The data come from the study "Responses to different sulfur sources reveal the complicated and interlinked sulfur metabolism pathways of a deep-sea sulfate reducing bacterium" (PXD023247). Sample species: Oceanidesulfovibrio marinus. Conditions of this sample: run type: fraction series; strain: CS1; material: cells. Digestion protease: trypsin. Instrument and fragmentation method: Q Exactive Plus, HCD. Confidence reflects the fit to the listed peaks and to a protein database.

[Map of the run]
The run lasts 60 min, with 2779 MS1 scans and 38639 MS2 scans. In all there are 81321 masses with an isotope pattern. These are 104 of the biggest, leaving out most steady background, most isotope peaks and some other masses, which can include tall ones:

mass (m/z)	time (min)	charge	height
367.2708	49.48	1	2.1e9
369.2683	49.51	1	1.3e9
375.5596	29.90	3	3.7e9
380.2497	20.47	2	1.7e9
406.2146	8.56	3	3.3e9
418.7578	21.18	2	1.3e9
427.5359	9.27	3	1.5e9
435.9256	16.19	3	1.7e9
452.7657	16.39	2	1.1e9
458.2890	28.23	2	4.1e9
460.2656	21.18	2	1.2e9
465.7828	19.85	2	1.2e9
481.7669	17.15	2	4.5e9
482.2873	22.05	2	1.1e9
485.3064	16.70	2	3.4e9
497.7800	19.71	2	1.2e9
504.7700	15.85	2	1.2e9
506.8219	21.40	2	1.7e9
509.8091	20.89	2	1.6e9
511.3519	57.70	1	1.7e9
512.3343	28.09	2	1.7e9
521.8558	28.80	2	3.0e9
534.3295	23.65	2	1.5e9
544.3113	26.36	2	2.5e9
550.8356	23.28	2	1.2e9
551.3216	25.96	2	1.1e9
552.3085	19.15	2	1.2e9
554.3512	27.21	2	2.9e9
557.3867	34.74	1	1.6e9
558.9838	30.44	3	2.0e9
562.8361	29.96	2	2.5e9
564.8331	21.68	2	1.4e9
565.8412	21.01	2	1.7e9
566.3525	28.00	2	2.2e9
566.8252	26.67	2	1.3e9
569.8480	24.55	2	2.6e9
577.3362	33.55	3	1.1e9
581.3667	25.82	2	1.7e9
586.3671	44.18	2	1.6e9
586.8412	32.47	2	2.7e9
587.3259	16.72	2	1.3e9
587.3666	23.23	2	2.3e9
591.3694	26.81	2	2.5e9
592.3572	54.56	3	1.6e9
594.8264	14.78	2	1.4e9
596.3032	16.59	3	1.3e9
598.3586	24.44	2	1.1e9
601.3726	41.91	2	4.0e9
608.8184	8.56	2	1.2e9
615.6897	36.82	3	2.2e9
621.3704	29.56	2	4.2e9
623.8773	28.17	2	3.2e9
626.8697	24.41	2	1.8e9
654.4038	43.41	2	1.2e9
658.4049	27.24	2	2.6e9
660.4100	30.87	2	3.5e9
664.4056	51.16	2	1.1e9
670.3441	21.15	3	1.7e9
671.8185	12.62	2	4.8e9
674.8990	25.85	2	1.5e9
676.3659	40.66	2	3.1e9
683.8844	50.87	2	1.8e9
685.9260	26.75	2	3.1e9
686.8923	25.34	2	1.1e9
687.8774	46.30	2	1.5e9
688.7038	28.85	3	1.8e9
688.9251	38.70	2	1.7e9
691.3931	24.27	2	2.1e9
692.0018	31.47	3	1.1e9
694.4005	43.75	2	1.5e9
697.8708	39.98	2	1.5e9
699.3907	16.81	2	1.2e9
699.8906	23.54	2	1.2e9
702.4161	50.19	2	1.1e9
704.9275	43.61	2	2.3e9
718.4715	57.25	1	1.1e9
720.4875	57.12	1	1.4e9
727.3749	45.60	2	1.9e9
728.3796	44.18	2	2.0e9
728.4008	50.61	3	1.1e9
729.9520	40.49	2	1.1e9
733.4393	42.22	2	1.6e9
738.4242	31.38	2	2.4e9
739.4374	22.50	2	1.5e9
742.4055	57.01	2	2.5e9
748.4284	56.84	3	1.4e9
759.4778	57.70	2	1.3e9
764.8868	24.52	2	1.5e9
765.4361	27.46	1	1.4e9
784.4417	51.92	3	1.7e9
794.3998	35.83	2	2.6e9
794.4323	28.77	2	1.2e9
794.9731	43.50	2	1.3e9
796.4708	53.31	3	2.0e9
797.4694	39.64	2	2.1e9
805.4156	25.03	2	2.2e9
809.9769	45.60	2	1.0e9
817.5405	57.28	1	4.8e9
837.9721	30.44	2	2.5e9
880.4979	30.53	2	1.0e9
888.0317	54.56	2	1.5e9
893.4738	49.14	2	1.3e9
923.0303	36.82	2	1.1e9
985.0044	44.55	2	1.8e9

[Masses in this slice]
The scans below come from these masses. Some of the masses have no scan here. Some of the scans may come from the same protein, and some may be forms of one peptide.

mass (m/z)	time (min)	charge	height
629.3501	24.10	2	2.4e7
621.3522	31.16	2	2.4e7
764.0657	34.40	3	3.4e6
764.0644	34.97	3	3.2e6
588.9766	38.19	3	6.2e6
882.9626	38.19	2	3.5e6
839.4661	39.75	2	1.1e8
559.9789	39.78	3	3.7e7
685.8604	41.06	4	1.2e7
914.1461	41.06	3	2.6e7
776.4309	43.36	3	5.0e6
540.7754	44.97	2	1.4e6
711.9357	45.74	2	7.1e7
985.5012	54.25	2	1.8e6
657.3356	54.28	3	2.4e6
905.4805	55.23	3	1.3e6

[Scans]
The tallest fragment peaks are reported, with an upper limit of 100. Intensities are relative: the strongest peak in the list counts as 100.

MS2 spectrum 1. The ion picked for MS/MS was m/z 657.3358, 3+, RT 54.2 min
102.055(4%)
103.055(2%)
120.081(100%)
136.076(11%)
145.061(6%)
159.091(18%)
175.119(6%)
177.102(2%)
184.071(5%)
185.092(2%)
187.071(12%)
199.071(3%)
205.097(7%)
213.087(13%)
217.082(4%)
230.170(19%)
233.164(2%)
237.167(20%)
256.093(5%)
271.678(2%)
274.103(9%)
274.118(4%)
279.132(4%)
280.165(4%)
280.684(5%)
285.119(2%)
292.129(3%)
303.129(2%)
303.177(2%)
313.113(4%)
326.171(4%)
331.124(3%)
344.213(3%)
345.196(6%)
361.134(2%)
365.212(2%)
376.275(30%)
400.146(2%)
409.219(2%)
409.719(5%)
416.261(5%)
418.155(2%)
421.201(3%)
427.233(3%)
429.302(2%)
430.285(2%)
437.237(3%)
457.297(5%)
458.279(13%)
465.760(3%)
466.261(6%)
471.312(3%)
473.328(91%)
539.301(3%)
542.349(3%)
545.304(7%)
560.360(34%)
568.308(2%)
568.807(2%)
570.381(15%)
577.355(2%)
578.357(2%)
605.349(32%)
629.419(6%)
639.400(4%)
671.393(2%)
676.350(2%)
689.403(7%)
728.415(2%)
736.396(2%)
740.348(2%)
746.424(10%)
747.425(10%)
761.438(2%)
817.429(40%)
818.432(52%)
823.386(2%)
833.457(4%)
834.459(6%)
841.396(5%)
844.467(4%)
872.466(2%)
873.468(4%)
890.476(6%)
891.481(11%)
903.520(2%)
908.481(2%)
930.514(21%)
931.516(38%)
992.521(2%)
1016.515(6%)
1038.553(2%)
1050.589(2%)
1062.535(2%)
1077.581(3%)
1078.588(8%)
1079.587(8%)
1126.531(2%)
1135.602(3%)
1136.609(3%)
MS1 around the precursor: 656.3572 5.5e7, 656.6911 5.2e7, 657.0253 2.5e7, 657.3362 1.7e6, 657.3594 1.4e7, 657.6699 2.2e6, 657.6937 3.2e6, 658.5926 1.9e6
Peak annotations: imm(E) 102.055, imm(F) 120.081, imm(W) 159.091, y1 175.119, whole tag 230.170, y2 303.177, y3 416.261, y4 545.304, b4-CH4SO 676.350, b4 740.348, b5-H2O 823.386, b5 841.396, y6 844.467, y8 1016.515, b8-CH4SO 1062.535, b8 1126.531
Top hit: [TMT6plex]-M[Oxidation]FTDTLGDWLELQR (prob. 0.99)
Protein: Uncharacterized protein (DQK91_03445, A0A6P1ZJ60)
Another precursor seems to contribute: [TMT6plex]-DIFPDLFGSGESPK[TMT6plex] [z=3] - y1 376.275, b2 458.279, y2 473.328, y3 560.360, b3 605.349, y4 689.403, y5 746.424, b5 817.429, y6 833.457, y7 890.476, b6 930.514, b7 1077.581

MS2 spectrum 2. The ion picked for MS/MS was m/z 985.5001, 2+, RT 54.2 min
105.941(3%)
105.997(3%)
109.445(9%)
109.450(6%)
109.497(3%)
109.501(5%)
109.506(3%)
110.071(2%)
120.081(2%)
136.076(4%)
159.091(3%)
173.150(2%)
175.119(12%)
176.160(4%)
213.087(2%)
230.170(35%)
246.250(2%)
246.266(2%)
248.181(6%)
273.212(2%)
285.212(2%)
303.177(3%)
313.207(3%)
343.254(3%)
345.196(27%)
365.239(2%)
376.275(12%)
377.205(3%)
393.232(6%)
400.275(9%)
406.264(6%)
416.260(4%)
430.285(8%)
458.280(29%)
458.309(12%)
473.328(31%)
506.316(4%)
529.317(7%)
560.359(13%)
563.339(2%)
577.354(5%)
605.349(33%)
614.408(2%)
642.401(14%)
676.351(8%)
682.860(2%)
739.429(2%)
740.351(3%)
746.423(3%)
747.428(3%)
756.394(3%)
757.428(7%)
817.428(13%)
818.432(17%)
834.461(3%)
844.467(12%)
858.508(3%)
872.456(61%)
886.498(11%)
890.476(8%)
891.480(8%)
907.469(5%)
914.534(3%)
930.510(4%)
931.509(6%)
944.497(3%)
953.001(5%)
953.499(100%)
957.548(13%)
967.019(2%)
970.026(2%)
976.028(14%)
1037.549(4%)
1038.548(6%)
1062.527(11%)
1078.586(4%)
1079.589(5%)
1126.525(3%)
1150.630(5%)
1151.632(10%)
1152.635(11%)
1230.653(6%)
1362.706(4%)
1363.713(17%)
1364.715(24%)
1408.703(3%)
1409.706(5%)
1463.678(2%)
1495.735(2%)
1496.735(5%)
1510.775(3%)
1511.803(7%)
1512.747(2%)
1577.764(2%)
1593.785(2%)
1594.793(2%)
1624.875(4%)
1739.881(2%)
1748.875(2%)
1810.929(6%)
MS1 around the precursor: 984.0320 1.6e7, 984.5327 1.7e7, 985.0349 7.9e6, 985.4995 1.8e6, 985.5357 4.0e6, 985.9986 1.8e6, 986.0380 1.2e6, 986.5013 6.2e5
Same neutral mass as scan 1, in a different charge state and at about the same time. Shared peaks include that scan's b4, b8, y1, y2, y3 and y6.
Peak annotations: imm(F) 120.081, imm(W) 159.091, y1 175.119, whole tag 230.170, y2 303.177, b1 377.205, y3 416.260, b4-CH4SO 676.351, b4 740.351, y6 844.467, precursor-CH4SO 2+ 953.499, b8-CH4SO 1062.527, b8 1126.525, y10 1230.653, y13 1593.785, y13 isotope 1594.793
Top hit: [TMT6plex]-M[Oxidation]FTDTLGDWLELQR (prob. 0.90)
Protein: Uncharacterized protein (DQK91_03445, A0A6P1ZJ60)
Another precursor seems to contribute: [TMT6plex]-DIFPDLFGSGESPK[TMT6plex] [z=2] - y1 376.275, b2 458.280, y2 473.328, y3 560.359, b3 605.349, y5 746.423, b5 817.428, y7 890.476, b6 930.510, y8 1037.549, y9 1150.630, y11 1362.706

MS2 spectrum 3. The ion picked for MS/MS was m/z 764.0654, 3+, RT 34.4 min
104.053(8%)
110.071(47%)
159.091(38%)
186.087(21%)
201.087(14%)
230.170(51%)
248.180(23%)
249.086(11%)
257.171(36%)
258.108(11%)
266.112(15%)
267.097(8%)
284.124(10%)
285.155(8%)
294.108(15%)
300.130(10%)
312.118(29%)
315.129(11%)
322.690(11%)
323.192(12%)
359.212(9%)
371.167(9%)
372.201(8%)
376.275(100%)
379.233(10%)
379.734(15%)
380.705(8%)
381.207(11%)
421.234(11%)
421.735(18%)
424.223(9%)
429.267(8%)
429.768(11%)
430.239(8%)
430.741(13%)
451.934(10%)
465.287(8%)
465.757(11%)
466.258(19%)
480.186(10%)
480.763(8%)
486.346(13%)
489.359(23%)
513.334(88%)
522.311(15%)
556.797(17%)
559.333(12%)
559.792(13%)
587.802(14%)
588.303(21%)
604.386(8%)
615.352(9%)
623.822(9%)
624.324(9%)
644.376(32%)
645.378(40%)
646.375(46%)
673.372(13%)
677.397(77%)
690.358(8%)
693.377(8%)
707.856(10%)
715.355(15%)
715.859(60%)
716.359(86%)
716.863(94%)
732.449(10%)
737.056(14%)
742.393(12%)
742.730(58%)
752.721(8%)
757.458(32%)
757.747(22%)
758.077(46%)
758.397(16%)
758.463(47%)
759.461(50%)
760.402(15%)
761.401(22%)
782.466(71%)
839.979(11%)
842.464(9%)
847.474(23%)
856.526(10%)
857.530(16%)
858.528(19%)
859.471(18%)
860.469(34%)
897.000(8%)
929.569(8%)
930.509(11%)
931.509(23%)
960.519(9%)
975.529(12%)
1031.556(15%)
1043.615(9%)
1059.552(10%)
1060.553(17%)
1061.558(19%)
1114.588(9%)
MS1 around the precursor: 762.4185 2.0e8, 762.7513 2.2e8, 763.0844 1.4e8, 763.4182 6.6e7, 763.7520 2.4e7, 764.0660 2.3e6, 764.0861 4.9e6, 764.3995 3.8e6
Peak annotations: imm(M) 104.053, imm(H) 110.071, whole tag 230.170, y1 376.275, y2 489.359, y7 2+ 556.797, y3 604.386, y4 732.449, precursor-CH4SO 3+ 742.730, y5 847.474, b6 960.519, y6 975.529, b7 1031.556, b8-CH4SO 1114.588
Top hit: [TMT6plex]-MNQIMLAM[Oxidation]HQDQDLK[TMT6plex] (prob. 0.90)
Protein: ABC transporter substrate-binding protein (E8L03_18660, A0ABX6NM77)

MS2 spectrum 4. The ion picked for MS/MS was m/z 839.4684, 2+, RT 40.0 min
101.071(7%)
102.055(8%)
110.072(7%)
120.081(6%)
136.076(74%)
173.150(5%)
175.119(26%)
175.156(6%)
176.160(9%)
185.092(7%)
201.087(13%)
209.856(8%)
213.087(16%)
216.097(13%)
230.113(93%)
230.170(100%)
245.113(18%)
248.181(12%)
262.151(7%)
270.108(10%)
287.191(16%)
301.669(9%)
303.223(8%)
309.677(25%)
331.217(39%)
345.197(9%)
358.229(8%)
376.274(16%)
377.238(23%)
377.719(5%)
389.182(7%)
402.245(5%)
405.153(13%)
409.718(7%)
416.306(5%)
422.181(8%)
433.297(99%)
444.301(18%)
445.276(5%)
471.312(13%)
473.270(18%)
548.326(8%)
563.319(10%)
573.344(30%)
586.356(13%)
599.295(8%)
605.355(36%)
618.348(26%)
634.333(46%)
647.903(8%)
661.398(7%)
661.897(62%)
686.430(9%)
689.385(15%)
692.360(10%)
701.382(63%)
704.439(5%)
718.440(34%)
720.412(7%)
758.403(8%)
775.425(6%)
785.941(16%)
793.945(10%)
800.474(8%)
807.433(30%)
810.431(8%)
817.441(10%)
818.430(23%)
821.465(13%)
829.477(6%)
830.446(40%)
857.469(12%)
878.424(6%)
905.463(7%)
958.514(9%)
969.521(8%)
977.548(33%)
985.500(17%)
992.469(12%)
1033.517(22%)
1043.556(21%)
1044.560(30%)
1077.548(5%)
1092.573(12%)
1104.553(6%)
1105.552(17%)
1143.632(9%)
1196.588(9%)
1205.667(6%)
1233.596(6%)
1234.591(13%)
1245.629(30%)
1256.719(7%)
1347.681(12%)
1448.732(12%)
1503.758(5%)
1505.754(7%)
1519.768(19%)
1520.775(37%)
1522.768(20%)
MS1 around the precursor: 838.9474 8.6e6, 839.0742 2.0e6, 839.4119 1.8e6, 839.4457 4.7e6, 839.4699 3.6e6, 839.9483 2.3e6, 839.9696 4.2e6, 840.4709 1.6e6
Peak annotations: whole tag 230.170, b1 287.191, y1 376.274, y2 433.297, a2 445.276, b2 473.270, y3 548.326, b3 586.356, b4 701.382, y5 720.412, b5 758.403, y6 821.465, a6 829.477, precursor-H2O 2+ 830.446, b6 857.469, b7 958.514, y8 977.548, y9 1092.573, y10 1205.667, b10 1245.629
Top hit: [TMT6plex]-GWLDGVTTADGK[TMT6plex] (prob. 0.99)
Protein: ABC transporter substrate-binding protein (E8L03_18660, A0ABX6NM77)

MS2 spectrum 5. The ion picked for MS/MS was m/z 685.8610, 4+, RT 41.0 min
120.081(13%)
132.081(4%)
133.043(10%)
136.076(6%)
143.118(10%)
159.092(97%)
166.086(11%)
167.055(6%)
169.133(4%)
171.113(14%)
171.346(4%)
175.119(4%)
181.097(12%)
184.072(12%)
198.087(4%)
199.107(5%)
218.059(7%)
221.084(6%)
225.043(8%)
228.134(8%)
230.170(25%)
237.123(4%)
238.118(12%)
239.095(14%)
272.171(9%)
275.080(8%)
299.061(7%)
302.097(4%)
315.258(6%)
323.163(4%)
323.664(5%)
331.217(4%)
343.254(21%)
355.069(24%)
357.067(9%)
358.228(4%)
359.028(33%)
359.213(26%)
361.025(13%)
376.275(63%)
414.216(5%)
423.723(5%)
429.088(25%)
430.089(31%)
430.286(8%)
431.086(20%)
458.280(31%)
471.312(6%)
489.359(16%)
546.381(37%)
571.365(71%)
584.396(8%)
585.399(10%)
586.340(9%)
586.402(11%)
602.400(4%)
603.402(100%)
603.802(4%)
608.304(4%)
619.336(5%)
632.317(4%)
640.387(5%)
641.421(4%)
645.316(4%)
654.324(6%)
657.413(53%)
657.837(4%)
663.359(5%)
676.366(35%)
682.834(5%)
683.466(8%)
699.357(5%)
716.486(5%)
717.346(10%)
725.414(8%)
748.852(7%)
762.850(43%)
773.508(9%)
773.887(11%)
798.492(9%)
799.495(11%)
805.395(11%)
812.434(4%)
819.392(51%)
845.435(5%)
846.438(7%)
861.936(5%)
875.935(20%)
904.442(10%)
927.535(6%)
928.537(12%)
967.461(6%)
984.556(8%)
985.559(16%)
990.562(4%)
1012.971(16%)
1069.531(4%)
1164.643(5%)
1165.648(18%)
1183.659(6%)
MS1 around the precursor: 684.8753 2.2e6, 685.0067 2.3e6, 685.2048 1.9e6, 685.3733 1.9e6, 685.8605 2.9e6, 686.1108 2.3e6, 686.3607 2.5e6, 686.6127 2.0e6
Peak annotations: imm(C(cam)) 133.043, internal-GLG 228.134, whole tag 230.170, internal-GC[Carbamidomethyl]G 275.080, a1 315.258, b1 343.254, y1 376.275, y2 489.359, y3 546.381, y4 603.402, b8 2+ 603.802, b9-H2O 2+ 645.316, b9 2+ 654.324, b10 2+ 682.834, y5 716.486, b11 2+ 762.850, y6 773.508, b5 812.434, b12 2+ 819.392, b13 2+ 875.935, b14 2+ 904.442, y8 990.562, b16 2+ 1012.971, b7 1069.531
Top hit: [TMT6plex]-IPEQDQEHTGC[Carbamidomethyl]LIGC[Carbamidomethyl]GLGGLK[TMT6plex] (prob. 0.99)
Protein: 3-oxoacyl-[acyl-carrier-protein] synthase 2 (fabF, A0A6P1ZNP1)

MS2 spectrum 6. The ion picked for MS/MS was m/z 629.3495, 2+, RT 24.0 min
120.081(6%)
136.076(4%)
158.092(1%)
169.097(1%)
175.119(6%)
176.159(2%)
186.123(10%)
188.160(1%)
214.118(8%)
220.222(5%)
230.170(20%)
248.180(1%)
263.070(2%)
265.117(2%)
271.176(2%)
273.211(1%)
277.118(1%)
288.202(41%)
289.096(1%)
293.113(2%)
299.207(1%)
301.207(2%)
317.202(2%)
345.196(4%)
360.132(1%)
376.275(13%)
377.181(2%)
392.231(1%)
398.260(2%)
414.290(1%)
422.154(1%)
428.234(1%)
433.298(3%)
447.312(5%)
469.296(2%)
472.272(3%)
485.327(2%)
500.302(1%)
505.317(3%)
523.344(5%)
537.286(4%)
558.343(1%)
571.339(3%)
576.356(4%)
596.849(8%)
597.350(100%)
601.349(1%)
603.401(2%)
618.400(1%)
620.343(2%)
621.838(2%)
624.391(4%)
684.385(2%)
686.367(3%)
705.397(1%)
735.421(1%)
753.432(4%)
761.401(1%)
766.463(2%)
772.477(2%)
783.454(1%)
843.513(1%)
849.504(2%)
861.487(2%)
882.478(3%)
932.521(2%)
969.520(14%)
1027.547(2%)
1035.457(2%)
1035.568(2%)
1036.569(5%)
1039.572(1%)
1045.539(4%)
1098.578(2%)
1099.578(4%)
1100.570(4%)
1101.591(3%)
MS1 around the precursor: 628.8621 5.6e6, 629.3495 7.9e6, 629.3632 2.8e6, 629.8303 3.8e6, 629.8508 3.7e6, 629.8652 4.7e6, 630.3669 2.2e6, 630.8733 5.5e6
Peak annotations: imm(Y) 136.076, whole tag 230.170, a1 317.202, b1 345.196, y1 376.275, b2-CH4SO 428.234, y2 433.298, precursor-CH4SO 2+ 597.350, y4 603.401, precursor-H2O 2+ 620.343, b5-CH4SO 761.401, y5 766.463, y6-CH4SO 849.504
Top hit: [TMT6plex]-DM[Oxidation]YGLGK[TMT6plex] (prob. 0.90)
Protein: ABC transporter substrate-binding protein (E8L03_18660, A0ABX6NM77)

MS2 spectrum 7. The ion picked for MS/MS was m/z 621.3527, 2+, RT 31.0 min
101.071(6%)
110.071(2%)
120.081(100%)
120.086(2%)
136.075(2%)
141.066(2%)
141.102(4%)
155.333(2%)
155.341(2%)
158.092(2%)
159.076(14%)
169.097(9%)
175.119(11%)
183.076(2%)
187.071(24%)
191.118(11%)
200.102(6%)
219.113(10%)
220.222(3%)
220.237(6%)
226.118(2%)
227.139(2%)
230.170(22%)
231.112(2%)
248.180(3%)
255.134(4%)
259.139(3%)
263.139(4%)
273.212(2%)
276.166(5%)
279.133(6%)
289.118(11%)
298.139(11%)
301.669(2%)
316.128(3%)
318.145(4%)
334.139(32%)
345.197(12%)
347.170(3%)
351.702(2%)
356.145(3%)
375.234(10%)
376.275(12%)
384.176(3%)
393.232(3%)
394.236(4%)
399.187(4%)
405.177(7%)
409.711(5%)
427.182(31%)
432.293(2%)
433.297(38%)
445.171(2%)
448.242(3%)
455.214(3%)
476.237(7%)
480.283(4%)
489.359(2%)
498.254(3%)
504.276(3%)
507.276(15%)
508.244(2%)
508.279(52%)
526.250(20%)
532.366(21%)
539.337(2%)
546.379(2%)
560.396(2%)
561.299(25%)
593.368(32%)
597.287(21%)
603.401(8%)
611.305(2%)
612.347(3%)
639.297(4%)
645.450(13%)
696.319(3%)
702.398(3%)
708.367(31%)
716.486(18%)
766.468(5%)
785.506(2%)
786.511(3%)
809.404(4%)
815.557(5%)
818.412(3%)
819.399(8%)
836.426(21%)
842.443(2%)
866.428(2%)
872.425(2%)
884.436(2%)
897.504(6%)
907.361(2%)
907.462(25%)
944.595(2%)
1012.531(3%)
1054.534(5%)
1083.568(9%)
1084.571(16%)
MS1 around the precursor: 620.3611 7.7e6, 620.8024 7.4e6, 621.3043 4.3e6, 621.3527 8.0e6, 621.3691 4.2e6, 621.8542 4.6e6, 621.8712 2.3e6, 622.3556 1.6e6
Compared with scan 6, this peptide measures about 15.99 Da lighter. Recurring here: scan 6's b1, y1, y2, y4 and y5.
Peak annotations: imm(Y) 136.075, whole tag 230.170, b1 345.197, y1 376.275, y2 433.297, a2 448.242, b2 476.237, y3 546.379, y4 603.401, a3 611.305, precursor-H2O 2+ 612.347, b3 639.297, b4 696.319, y5 766.468, b5 809.404, b6 866.428, y6 897.504
Top hit: [TMT6plex]-DMYGLGK[TMT6plex] (prob. 0.90)
Protein: ABC transporter substrate-binding protein (E8L03_18660, A0ABX6NM77)

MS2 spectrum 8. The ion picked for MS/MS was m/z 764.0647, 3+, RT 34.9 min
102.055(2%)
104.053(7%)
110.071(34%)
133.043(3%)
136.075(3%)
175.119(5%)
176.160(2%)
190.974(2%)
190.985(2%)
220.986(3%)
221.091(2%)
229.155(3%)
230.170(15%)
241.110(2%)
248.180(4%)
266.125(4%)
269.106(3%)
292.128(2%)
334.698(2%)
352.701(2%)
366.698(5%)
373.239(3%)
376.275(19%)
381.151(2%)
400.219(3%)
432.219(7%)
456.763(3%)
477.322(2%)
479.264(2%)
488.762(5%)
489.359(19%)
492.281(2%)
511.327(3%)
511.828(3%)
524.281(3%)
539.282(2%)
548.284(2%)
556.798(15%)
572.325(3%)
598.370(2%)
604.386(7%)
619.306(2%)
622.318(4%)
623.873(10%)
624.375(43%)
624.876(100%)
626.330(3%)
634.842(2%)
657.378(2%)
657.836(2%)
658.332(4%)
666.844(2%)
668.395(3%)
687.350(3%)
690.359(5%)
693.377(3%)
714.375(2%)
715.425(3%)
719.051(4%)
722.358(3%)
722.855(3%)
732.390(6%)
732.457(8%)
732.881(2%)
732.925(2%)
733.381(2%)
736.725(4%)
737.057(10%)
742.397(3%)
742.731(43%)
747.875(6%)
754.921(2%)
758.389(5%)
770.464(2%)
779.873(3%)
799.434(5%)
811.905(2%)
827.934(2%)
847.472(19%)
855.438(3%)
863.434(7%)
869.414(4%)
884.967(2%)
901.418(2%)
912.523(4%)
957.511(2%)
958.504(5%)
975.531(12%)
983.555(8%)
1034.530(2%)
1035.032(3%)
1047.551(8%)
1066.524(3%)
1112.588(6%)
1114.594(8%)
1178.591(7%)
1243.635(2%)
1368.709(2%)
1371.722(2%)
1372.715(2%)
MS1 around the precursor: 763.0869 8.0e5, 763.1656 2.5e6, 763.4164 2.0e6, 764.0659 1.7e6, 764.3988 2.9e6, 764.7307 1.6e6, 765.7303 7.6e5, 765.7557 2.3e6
Same precursor as scan 3. A modification may sit on another residue here, which would move the fragments between the two sites. The peaks in common include that scan's y1, y2, y3, y5, y6 and y7 2+.
Peak annotations: imm(M) 104.053, imm(H) 110.071, whole tag 230.170, y1 376.275, internal-HQD 381.151, y6-H2O 2+ 479.264, y2 489.359, y7-NH3 2+ 548.284, y7 2+ 556.798, y3 604.386, b3 619.306, y8 2+ 622.318, y9 2+ 657.836, b9 2+ 658.332, b4-CH4SO 668.395, y10 2+ 714.375, b10 2+ 722.358, b10 2+ isotope 722.855, b4 732.390, precursor-CH4SO 3+ 742.731, precursor-NH3 3+ 758.389, b11 2+ 779.873, b5-CH4SO 799.434, y12-NH3 2+ 827.934, y5 847.472, b5 863.434, b13 2+ 901.418, b6-H2O 958.504, y6 975.531, b7-CH4SO 983.555, b7 1047.551, y7 1112.588, b8-CH4SO 1114.594, b8 1178.591, y8 1243.635
Top hit: [TMT6plex]-M[Oxidation]NQIMLAMHQDQDLK[TMT6plex] (prob. 0.99)
Protein: ABC transporter substrate-binding protein (E8L03_18660, A0ABX6NM77)

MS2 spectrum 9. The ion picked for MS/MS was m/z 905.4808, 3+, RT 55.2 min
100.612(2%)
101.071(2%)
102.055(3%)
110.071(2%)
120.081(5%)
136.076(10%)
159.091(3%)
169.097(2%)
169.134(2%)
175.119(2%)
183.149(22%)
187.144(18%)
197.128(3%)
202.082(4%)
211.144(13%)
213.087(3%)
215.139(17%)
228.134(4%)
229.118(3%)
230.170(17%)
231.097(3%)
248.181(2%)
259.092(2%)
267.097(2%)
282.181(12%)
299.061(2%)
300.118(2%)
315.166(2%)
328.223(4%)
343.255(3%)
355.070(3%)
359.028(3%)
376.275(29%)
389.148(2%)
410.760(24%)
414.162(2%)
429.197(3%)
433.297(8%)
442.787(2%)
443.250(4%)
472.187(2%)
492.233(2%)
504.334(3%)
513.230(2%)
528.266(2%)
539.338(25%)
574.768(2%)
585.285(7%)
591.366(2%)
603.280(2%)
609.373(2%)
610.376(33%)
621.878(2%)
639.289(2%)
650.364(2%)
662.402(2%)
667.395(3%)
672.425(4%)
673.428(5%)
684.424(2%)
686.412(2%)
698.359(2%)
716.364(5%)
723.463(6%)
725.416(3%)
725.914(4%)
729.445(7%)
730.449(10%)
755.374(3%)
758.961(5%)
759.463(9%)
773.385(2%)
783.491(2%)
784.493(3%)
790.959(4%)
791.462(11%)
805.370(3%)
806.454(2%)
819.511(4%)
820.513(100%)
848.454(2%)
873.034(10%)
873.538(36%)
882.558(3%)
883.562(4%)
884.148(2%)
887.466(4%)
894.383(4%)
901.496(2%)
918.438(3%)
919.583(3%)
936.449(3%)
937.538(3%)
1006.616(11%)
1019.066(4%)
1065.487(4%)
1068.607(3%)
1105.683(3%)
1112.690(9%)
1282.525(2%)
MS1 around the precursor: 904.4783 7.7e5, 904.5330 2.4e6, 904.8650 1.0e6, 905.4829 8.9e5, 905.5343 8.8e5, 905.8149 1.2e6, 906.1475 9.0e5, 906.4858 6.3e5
Peak annotations: imm(E) 102.055, imm(Y) 136.076, internal-PI-CO 183.149, a2 187.144, b2-H2O 197.128, internal-SN 202.082, internal-PI 211.144, internal-ET-H2O 213.087, b2 215.139, internal-NL 228.134, internal-LD 229.118, whole tag 230.170, internal-ET 231.097, internal-PIA 282.181, internal-SNL 315.166, b3 328.223, y1 376.275, internal-LDC[Carbamidomethyl] 389.148, y5 2+ 410.760, b4 443.250, y2 539.338, b5 603.280, y3 610.376, b6-H2O 698.359, b6 716.364, y4 723.463, b7-H2O 755.374, b7 773.385, y5 820.513, b8-H2O 918.438, y6 919.583, b8 936.449, y7 1006.616, b9 1065.487, y8 1105.683
Top hit: TILDC[Carbamidomethyl]LGYETESNLVSVPIAYK[TMT6plex] (prob. 0.99)
Protein: ABC transporter substrate-binding protein (E8L03_18660, A0ABX6NM77)

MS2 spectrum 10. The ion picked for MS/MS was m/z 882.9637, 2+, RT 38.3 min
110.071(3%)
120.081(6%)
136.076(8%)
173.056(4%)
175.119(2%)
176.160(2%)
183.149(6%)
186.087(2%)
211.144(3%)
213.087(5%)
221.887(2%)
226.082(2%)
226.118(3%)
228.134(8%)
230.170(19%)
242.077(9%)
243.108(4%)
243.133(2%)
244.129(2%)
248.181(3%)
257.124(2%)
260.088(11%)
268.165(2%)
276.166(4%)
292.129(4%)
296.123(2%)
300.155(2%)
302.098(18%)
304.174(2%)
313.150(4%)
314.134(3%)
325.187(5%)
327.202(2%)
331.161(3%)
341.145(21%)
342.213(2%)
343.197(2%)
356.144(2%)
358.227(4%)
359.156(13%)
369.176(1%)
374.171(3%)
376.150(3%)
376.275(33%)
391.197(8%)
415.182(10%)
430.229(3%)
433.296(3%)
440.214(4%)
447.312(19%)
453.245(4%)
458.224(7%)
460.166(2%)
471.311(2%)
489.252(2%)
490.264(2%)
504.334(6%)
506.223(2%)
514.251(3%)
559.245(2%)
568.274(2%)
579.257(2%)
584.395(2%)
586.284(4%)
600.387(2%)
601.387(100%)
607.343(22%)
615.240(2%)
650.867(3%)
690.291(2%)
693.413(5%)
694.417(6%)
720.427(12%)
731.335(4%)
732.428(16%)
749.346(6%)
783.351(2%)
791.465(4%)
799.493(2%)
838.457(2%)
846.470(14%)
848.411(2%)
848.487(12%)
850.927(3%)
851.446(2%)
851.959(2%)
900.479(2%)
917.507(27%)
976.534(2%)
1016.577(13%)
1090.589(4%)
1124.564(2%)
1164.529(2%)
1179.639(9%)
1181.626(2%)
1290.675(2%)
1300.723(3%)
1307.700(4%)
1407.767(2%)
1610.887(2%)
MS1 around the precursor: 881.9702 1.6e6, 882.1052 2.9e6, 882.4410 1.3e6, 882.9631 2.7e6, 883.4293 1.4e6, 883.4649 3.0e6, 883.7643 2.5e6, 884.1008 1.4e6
Peak annotations: imm(Y) 136.076, b2 173.056, internal-AN 186.087, internal-PGA 226.118, internal-VQ 228.134, whole tag 230.170, b3-H2O 242.077, internal-GSV 244.129, b3 260.088, internal-QY 292.129, internal-VVQ 327.202, a4 331.161, b4-H2O 341.145, internal-GSVV 343.197, b4 359.156, y1 376.275, internal-VQY 391.197, a5 430.229, b5-H2O 440.214, y2 447.312, b5 458.224, internal-VVQY 490.264, y3 504.334, b6-H2O 568.274, b6 586.284, y4 601.387, b7-H2O 731.335, y5 732.428, b7 749.346, y6 846.470, b8 848.411, y7-NH3 900.479, y7 917.507, y8 1016.577, b11 1164.529, y9 1179.639, y10-NH3 1290.675, y10 1307.700
Top hit: DGSVVQYVANMPGAK[TMT6plex] (prob. 0.99)
Protein: ABC transporter substrate-binding protein (E8L03_18660, A0ABX6NM77)

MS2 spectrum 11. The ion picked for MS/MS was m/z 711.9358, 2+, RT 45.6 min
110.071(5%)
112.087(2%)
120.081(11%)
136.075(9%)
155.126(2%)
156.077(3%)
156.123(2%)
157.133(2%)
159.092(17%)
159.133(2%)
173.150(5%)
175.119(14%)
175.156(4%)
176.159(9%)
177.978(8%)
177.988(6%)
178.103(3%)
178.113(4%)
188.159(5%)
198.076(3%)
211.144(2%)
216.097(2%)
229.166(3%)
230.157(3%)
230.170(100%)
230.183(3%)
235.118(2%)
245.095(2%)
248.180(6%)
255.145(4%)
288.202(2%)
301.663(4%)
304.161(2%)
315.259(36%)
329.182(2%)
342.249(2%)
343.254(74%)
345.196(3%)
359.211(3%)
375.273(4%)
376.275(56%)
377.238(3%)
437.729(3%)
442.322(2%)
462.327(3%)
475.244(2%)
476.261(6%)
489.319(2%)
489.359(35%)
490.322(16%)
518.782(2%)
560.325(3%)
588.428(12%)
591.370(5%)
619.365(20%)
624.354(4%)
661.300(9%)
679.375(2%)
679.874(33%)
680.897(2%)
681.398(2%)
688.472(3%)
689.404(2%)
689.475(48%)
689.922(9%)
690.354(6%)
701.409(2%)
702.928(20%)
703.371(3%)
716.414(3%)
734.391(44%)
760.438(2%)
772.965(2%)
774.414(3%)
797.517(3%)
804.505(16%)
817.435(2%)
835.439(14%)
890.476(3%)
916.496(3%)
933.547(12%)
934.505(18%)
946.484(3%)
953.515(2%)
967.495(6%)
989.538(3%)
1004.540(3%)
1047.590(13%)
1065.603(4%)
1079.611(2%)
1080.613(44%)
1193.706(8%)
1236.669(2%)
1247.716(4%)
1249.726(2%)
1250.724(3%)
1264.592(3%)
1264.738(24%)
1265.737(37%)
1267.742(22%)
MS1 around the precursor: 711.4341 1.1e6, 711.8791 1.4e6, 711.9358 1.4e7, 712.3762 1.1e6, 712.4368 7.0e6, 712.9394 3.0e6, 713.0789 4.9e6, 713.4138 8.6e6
Peak annotations: imm(F) 120.081, whole tag 230.170, a1 315.259, b1 343.254, y1 376.275, a2 462.327, y2 489.359, b2 490.322, y3 588.428, a3 591.370, b3 619.365, y4 689.475, precursor-H2O 2+ 702.928, b4 734.391, y5 804.505, b5-H2O 817.435, b5 835.439, b6-H2O 916.496, y6 933.547, b6 934.505, b7 1047.590, y7 1080.613
Top hit: [TMT6plex]-IFEDTVLK[TMT6plex] (prob. 0.99)
Protein: 3-oxoacyl-[acyl-carrier-protein] synthase 2 (fabF, A0A6P1ZNP1)

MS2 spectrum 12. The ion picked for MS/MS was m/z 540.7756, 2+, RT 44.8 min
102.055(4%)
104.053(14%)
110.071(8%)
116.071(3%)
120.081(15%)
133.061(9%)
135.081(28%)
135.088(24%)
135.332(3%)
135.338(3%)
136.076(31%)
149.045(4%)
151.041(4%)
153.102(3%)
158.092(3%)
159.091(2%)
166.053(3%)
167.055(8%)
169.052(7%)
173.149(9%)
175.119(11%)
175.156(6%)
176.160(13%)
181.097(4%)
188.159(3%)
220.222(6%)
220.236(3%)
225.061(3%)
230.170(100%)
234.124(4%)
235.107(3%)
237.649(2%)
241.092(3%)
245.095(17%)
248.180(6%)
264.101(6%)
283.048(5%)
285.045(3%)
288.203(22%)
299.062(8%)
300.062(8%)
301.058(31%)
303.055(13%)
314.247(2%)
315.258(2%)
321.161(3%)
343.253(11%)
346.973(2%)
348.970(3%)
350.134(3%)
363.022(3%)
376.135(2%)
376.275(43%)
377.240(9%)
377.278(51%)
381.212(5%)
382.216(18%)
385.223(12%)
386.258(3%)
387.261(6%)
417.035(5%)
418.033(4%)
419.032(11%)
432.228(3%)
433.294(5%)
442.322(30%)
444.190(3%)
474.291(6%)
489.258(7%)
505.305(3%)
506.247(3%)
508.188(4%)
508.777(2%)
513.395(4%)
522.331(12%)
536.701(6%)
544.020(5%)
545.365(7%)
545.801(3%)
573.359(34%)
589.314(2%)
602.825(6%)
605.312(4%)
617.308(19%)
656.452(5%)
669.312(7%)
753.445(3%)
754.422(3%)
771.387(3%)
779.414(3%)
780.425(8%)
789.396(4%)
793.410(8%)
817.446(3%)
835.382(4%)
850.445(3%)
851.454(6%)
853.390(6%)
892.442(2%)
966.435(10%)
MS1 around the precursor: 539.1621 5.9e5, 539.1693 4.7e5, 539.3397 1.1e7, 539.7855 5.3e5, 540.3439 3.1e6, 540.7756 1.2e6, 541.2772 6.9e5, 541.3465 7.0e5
Peak annotations: imm(M) 104.053, imm(F) 120.081, y1 133.061, whole tag 230.170, y2 264.101, b1 377.240, y4-CH4SO 444.190, b2 474.291, y4 508.188, precursor-CH4SO 2+ 508.777, a3 545.365, b3 573.359, b5-CH4SO 753.445, b5 817.446
Top hit: [TMT6plex]-FPVPM[Oxidation]MN (prob. 0.35)
Protein: ABC transporter substrate-binding protein (E8L03_18660, A0ABX6NM77), if the peptide is right

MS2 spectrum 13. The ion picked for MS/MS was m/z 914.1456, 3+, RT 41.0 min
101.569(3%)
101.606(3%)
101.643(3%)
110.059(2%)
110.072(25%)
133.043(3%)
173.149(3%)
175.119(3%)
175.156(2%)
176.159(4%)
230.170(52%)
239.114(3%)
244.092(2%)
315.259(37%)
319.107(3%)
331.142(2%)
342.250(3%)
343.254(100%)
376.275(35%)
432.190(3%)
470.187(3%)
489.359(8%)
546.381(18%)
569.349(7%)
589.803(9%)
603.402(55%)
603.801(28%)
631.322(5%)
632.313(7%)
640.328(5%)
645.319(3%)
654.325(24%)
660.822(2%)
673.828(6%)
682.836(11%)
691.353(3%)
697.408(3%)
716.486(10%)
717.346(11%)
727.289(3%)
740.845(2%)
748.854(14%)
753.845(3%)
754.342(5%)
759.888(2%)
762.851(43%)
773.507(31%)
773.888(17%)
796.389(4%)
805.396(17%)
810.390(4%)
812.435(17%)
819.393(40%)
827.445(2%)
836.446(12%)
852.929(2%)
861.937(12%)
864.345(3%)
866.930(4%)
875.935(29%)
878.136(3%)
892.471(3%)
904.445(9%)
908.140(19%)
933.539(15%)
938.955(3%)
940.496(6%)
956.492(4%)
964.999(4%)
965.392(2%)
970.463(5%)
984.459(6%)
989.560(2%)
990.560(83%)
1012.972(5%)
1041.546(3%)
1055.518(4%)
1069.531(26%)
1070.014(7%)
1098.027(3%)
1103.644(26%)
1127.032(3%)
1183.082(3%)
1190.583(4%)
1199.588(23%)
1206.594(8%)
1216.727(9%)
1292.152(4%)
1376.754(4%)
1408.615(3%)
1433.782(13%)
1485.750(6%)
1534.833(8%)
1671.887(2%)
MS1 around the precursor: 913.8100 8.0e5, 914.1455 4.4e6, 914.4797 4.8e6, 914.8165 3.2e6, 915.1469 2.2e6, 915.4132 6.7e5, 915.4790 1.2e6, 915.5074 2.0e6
The same neutral mass as scan 5, at another charge and at about the same time. Recurring here: scan 5's b16 2+, y1, y2, y3, y4, y5, y6 and y8.
Peak annotations: imm(H) 110.072, imm(C(cam)) 133.043, whole tag 230.170, internal-HT 239.114, internal-QD 244.092, a1 315.259, internal-TGC[Carbamidomethyl] 319.107, internal-GC[Carbamidomethyl]L 331.142, b1 343.254, y1 376.275, internal-TGC[Carbamidomethyl]L 432.190, internal-PEQD 470.187, y2 489.359, y3 546.381, b3 569.349, y4 603.402, b8 2+ 603.801, b9-H2O 2+ 645.319, b9 2+ 654.325, b10-H2O 2+ 673.828, b10 2+ 682.836, b4 697.408, y5 716.486, internal-PEQDQE 727.289, b11-H2O 2+ 753.845, b11-NH3 2+ 754.342, b11 2+ 762.851, y6 773.507, b12-H2O 2+ 810.390, b5 812.435, b12 2+ 819.393, y14-H2O 2+ 827.445, y14 2+ 836.446, b13-H2O 2+ 866.930, b13 2+ 875.935, b14 2+ 904.445, precursor-H2O 3+ 908.140, y7 933.539, b6 940.496, y16-NH3 2+ 956.492, y16 2+ 964.999, b15 2+ 984.459, y8 990.560, b16 2+ 1012.972, a7 1041.546, b7 1069.531, b18 2+ 1098.027, y9 1103.644, b20 2+ 1183.082, y20-H2O 2+ 1190.583, y20 2+ 1199.588, b8 1206.594, y10 1216.727, y11 1376.754, y12 1433.782, y13 1534.833, y14 1671.887
Top hit: [TMT6plex]-IPEQDQEHTGC[Carbamidomethyl]LIGC[Carbamidomethyl]GLGGLK[TMT6plex] (prob. 0.99)
Protein: 3-oxoacyl-[acyl-carrier-protein] synthase 2 (fabF, A0A6P1ZNP1)

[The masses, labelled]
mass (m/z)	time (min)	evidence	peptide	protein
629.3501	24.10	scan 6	[TMT6plex]-DM[Oxidation]YGLGK[TMT6plex]	ABC transporter substrate-binding protein (A0ABX6NM77)
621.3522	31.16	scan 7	[TMT6plex]-DMYGLGK[TMT6plex]	ABC transporter substrate-binding protein (A0ABX6NM77)
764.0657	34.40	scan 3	[TMT6plex]-MNQIMLAM[Oxidation]HQDQDLK[TMT6plex]	ABC transporter substrate-binding protein (A0ABX6NM77)
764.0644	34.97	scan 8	[TMT6plex]-M[Oxidation]NQIMLAMHQDQDLK[TMT6plex]	ABC transporter substrate-binding protein (A0ABX6NM77)
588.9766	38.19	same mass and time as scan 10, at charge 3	DGSVVQYVANMPGAK[TMT6plex]	ABC transporter substrate-binding protein (A0ABX6NM77)
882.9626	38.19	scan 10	DGSVVQYVANMPGAK[TMT6plex]	ABC transporter substrate-binding protein (A0ABX6NM77)
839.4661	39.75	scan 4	[TMT6plex]-GWLDGVTTADGK[TMT6plex]	ABC transporter substrate-binding protein (A0ABX6NM77)
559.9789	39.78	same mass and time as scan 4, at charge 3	[TMT6plex]-GWLDGVTTADGK[TMT6plex]	ABC transporter substrate-binding protein (A0ABX6NM77)
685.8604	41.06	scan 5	[TMT6plex]-IPEQDQEHTGC[Carbamidomethyl]LIGC[Carbamidomethyl]GLGGLK[TMT6plex]	fabF
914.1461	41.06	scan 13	[TMT6plex]-IPEQDQEHTGC[Carbamidomethyl]LIGC[Carbamidomethyl]GLGGLK[TMT6plex]	fabF
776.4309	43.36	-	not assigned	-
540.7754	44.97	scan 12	[TMT6plex]-FPVPM[Oxidation]MN (only a guess)	ABC transporter substrate-binding protein (A0ABX6NM77), if the peptide is right
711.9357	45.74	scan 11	[TMT6plex]-IFEDTVLK[TMT6plex]	fabF
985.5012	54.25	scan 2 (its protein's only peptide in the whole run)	[TMT6plex]-M[Oxidation]FTDTLGDWLELQR	Uncharacterized protein (A0A6P1ZJ60) (rests on one peptide)
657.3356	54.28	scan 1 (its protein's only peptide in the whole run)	[TMT6plex]-M[Oxidation]FTDTLGDWLELQR	Uncharacterized protein (A0A6P1ZJ60) (rests on one peptide)
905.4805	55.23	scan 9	TILDC[Carbamidomethyl]LGYETESNLVSVPIAYK[TMT6plex]	ABC transporter substrate-binding protein (A0ABX6NM77)

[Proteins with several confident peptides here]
- Scans 3, 4, 6, 7, 8, 9 and 10: 5 peptides of ABC transporter substrate-binding protein (E8L03_18660, A0ABX6NM77). These scans cover residues 52-73, 101-115, 166-172, 262-276 and 294-305 of its 318 residues. Scan 12 may belong here too.
- Scans 5, 11 and 13: 2 peptides of 3-oxoacyl-[acyl-carrier-protein] synthase 2 (fabF, A0A6P1ZNP1). These scans cover residues 94-122 of its 415 residues.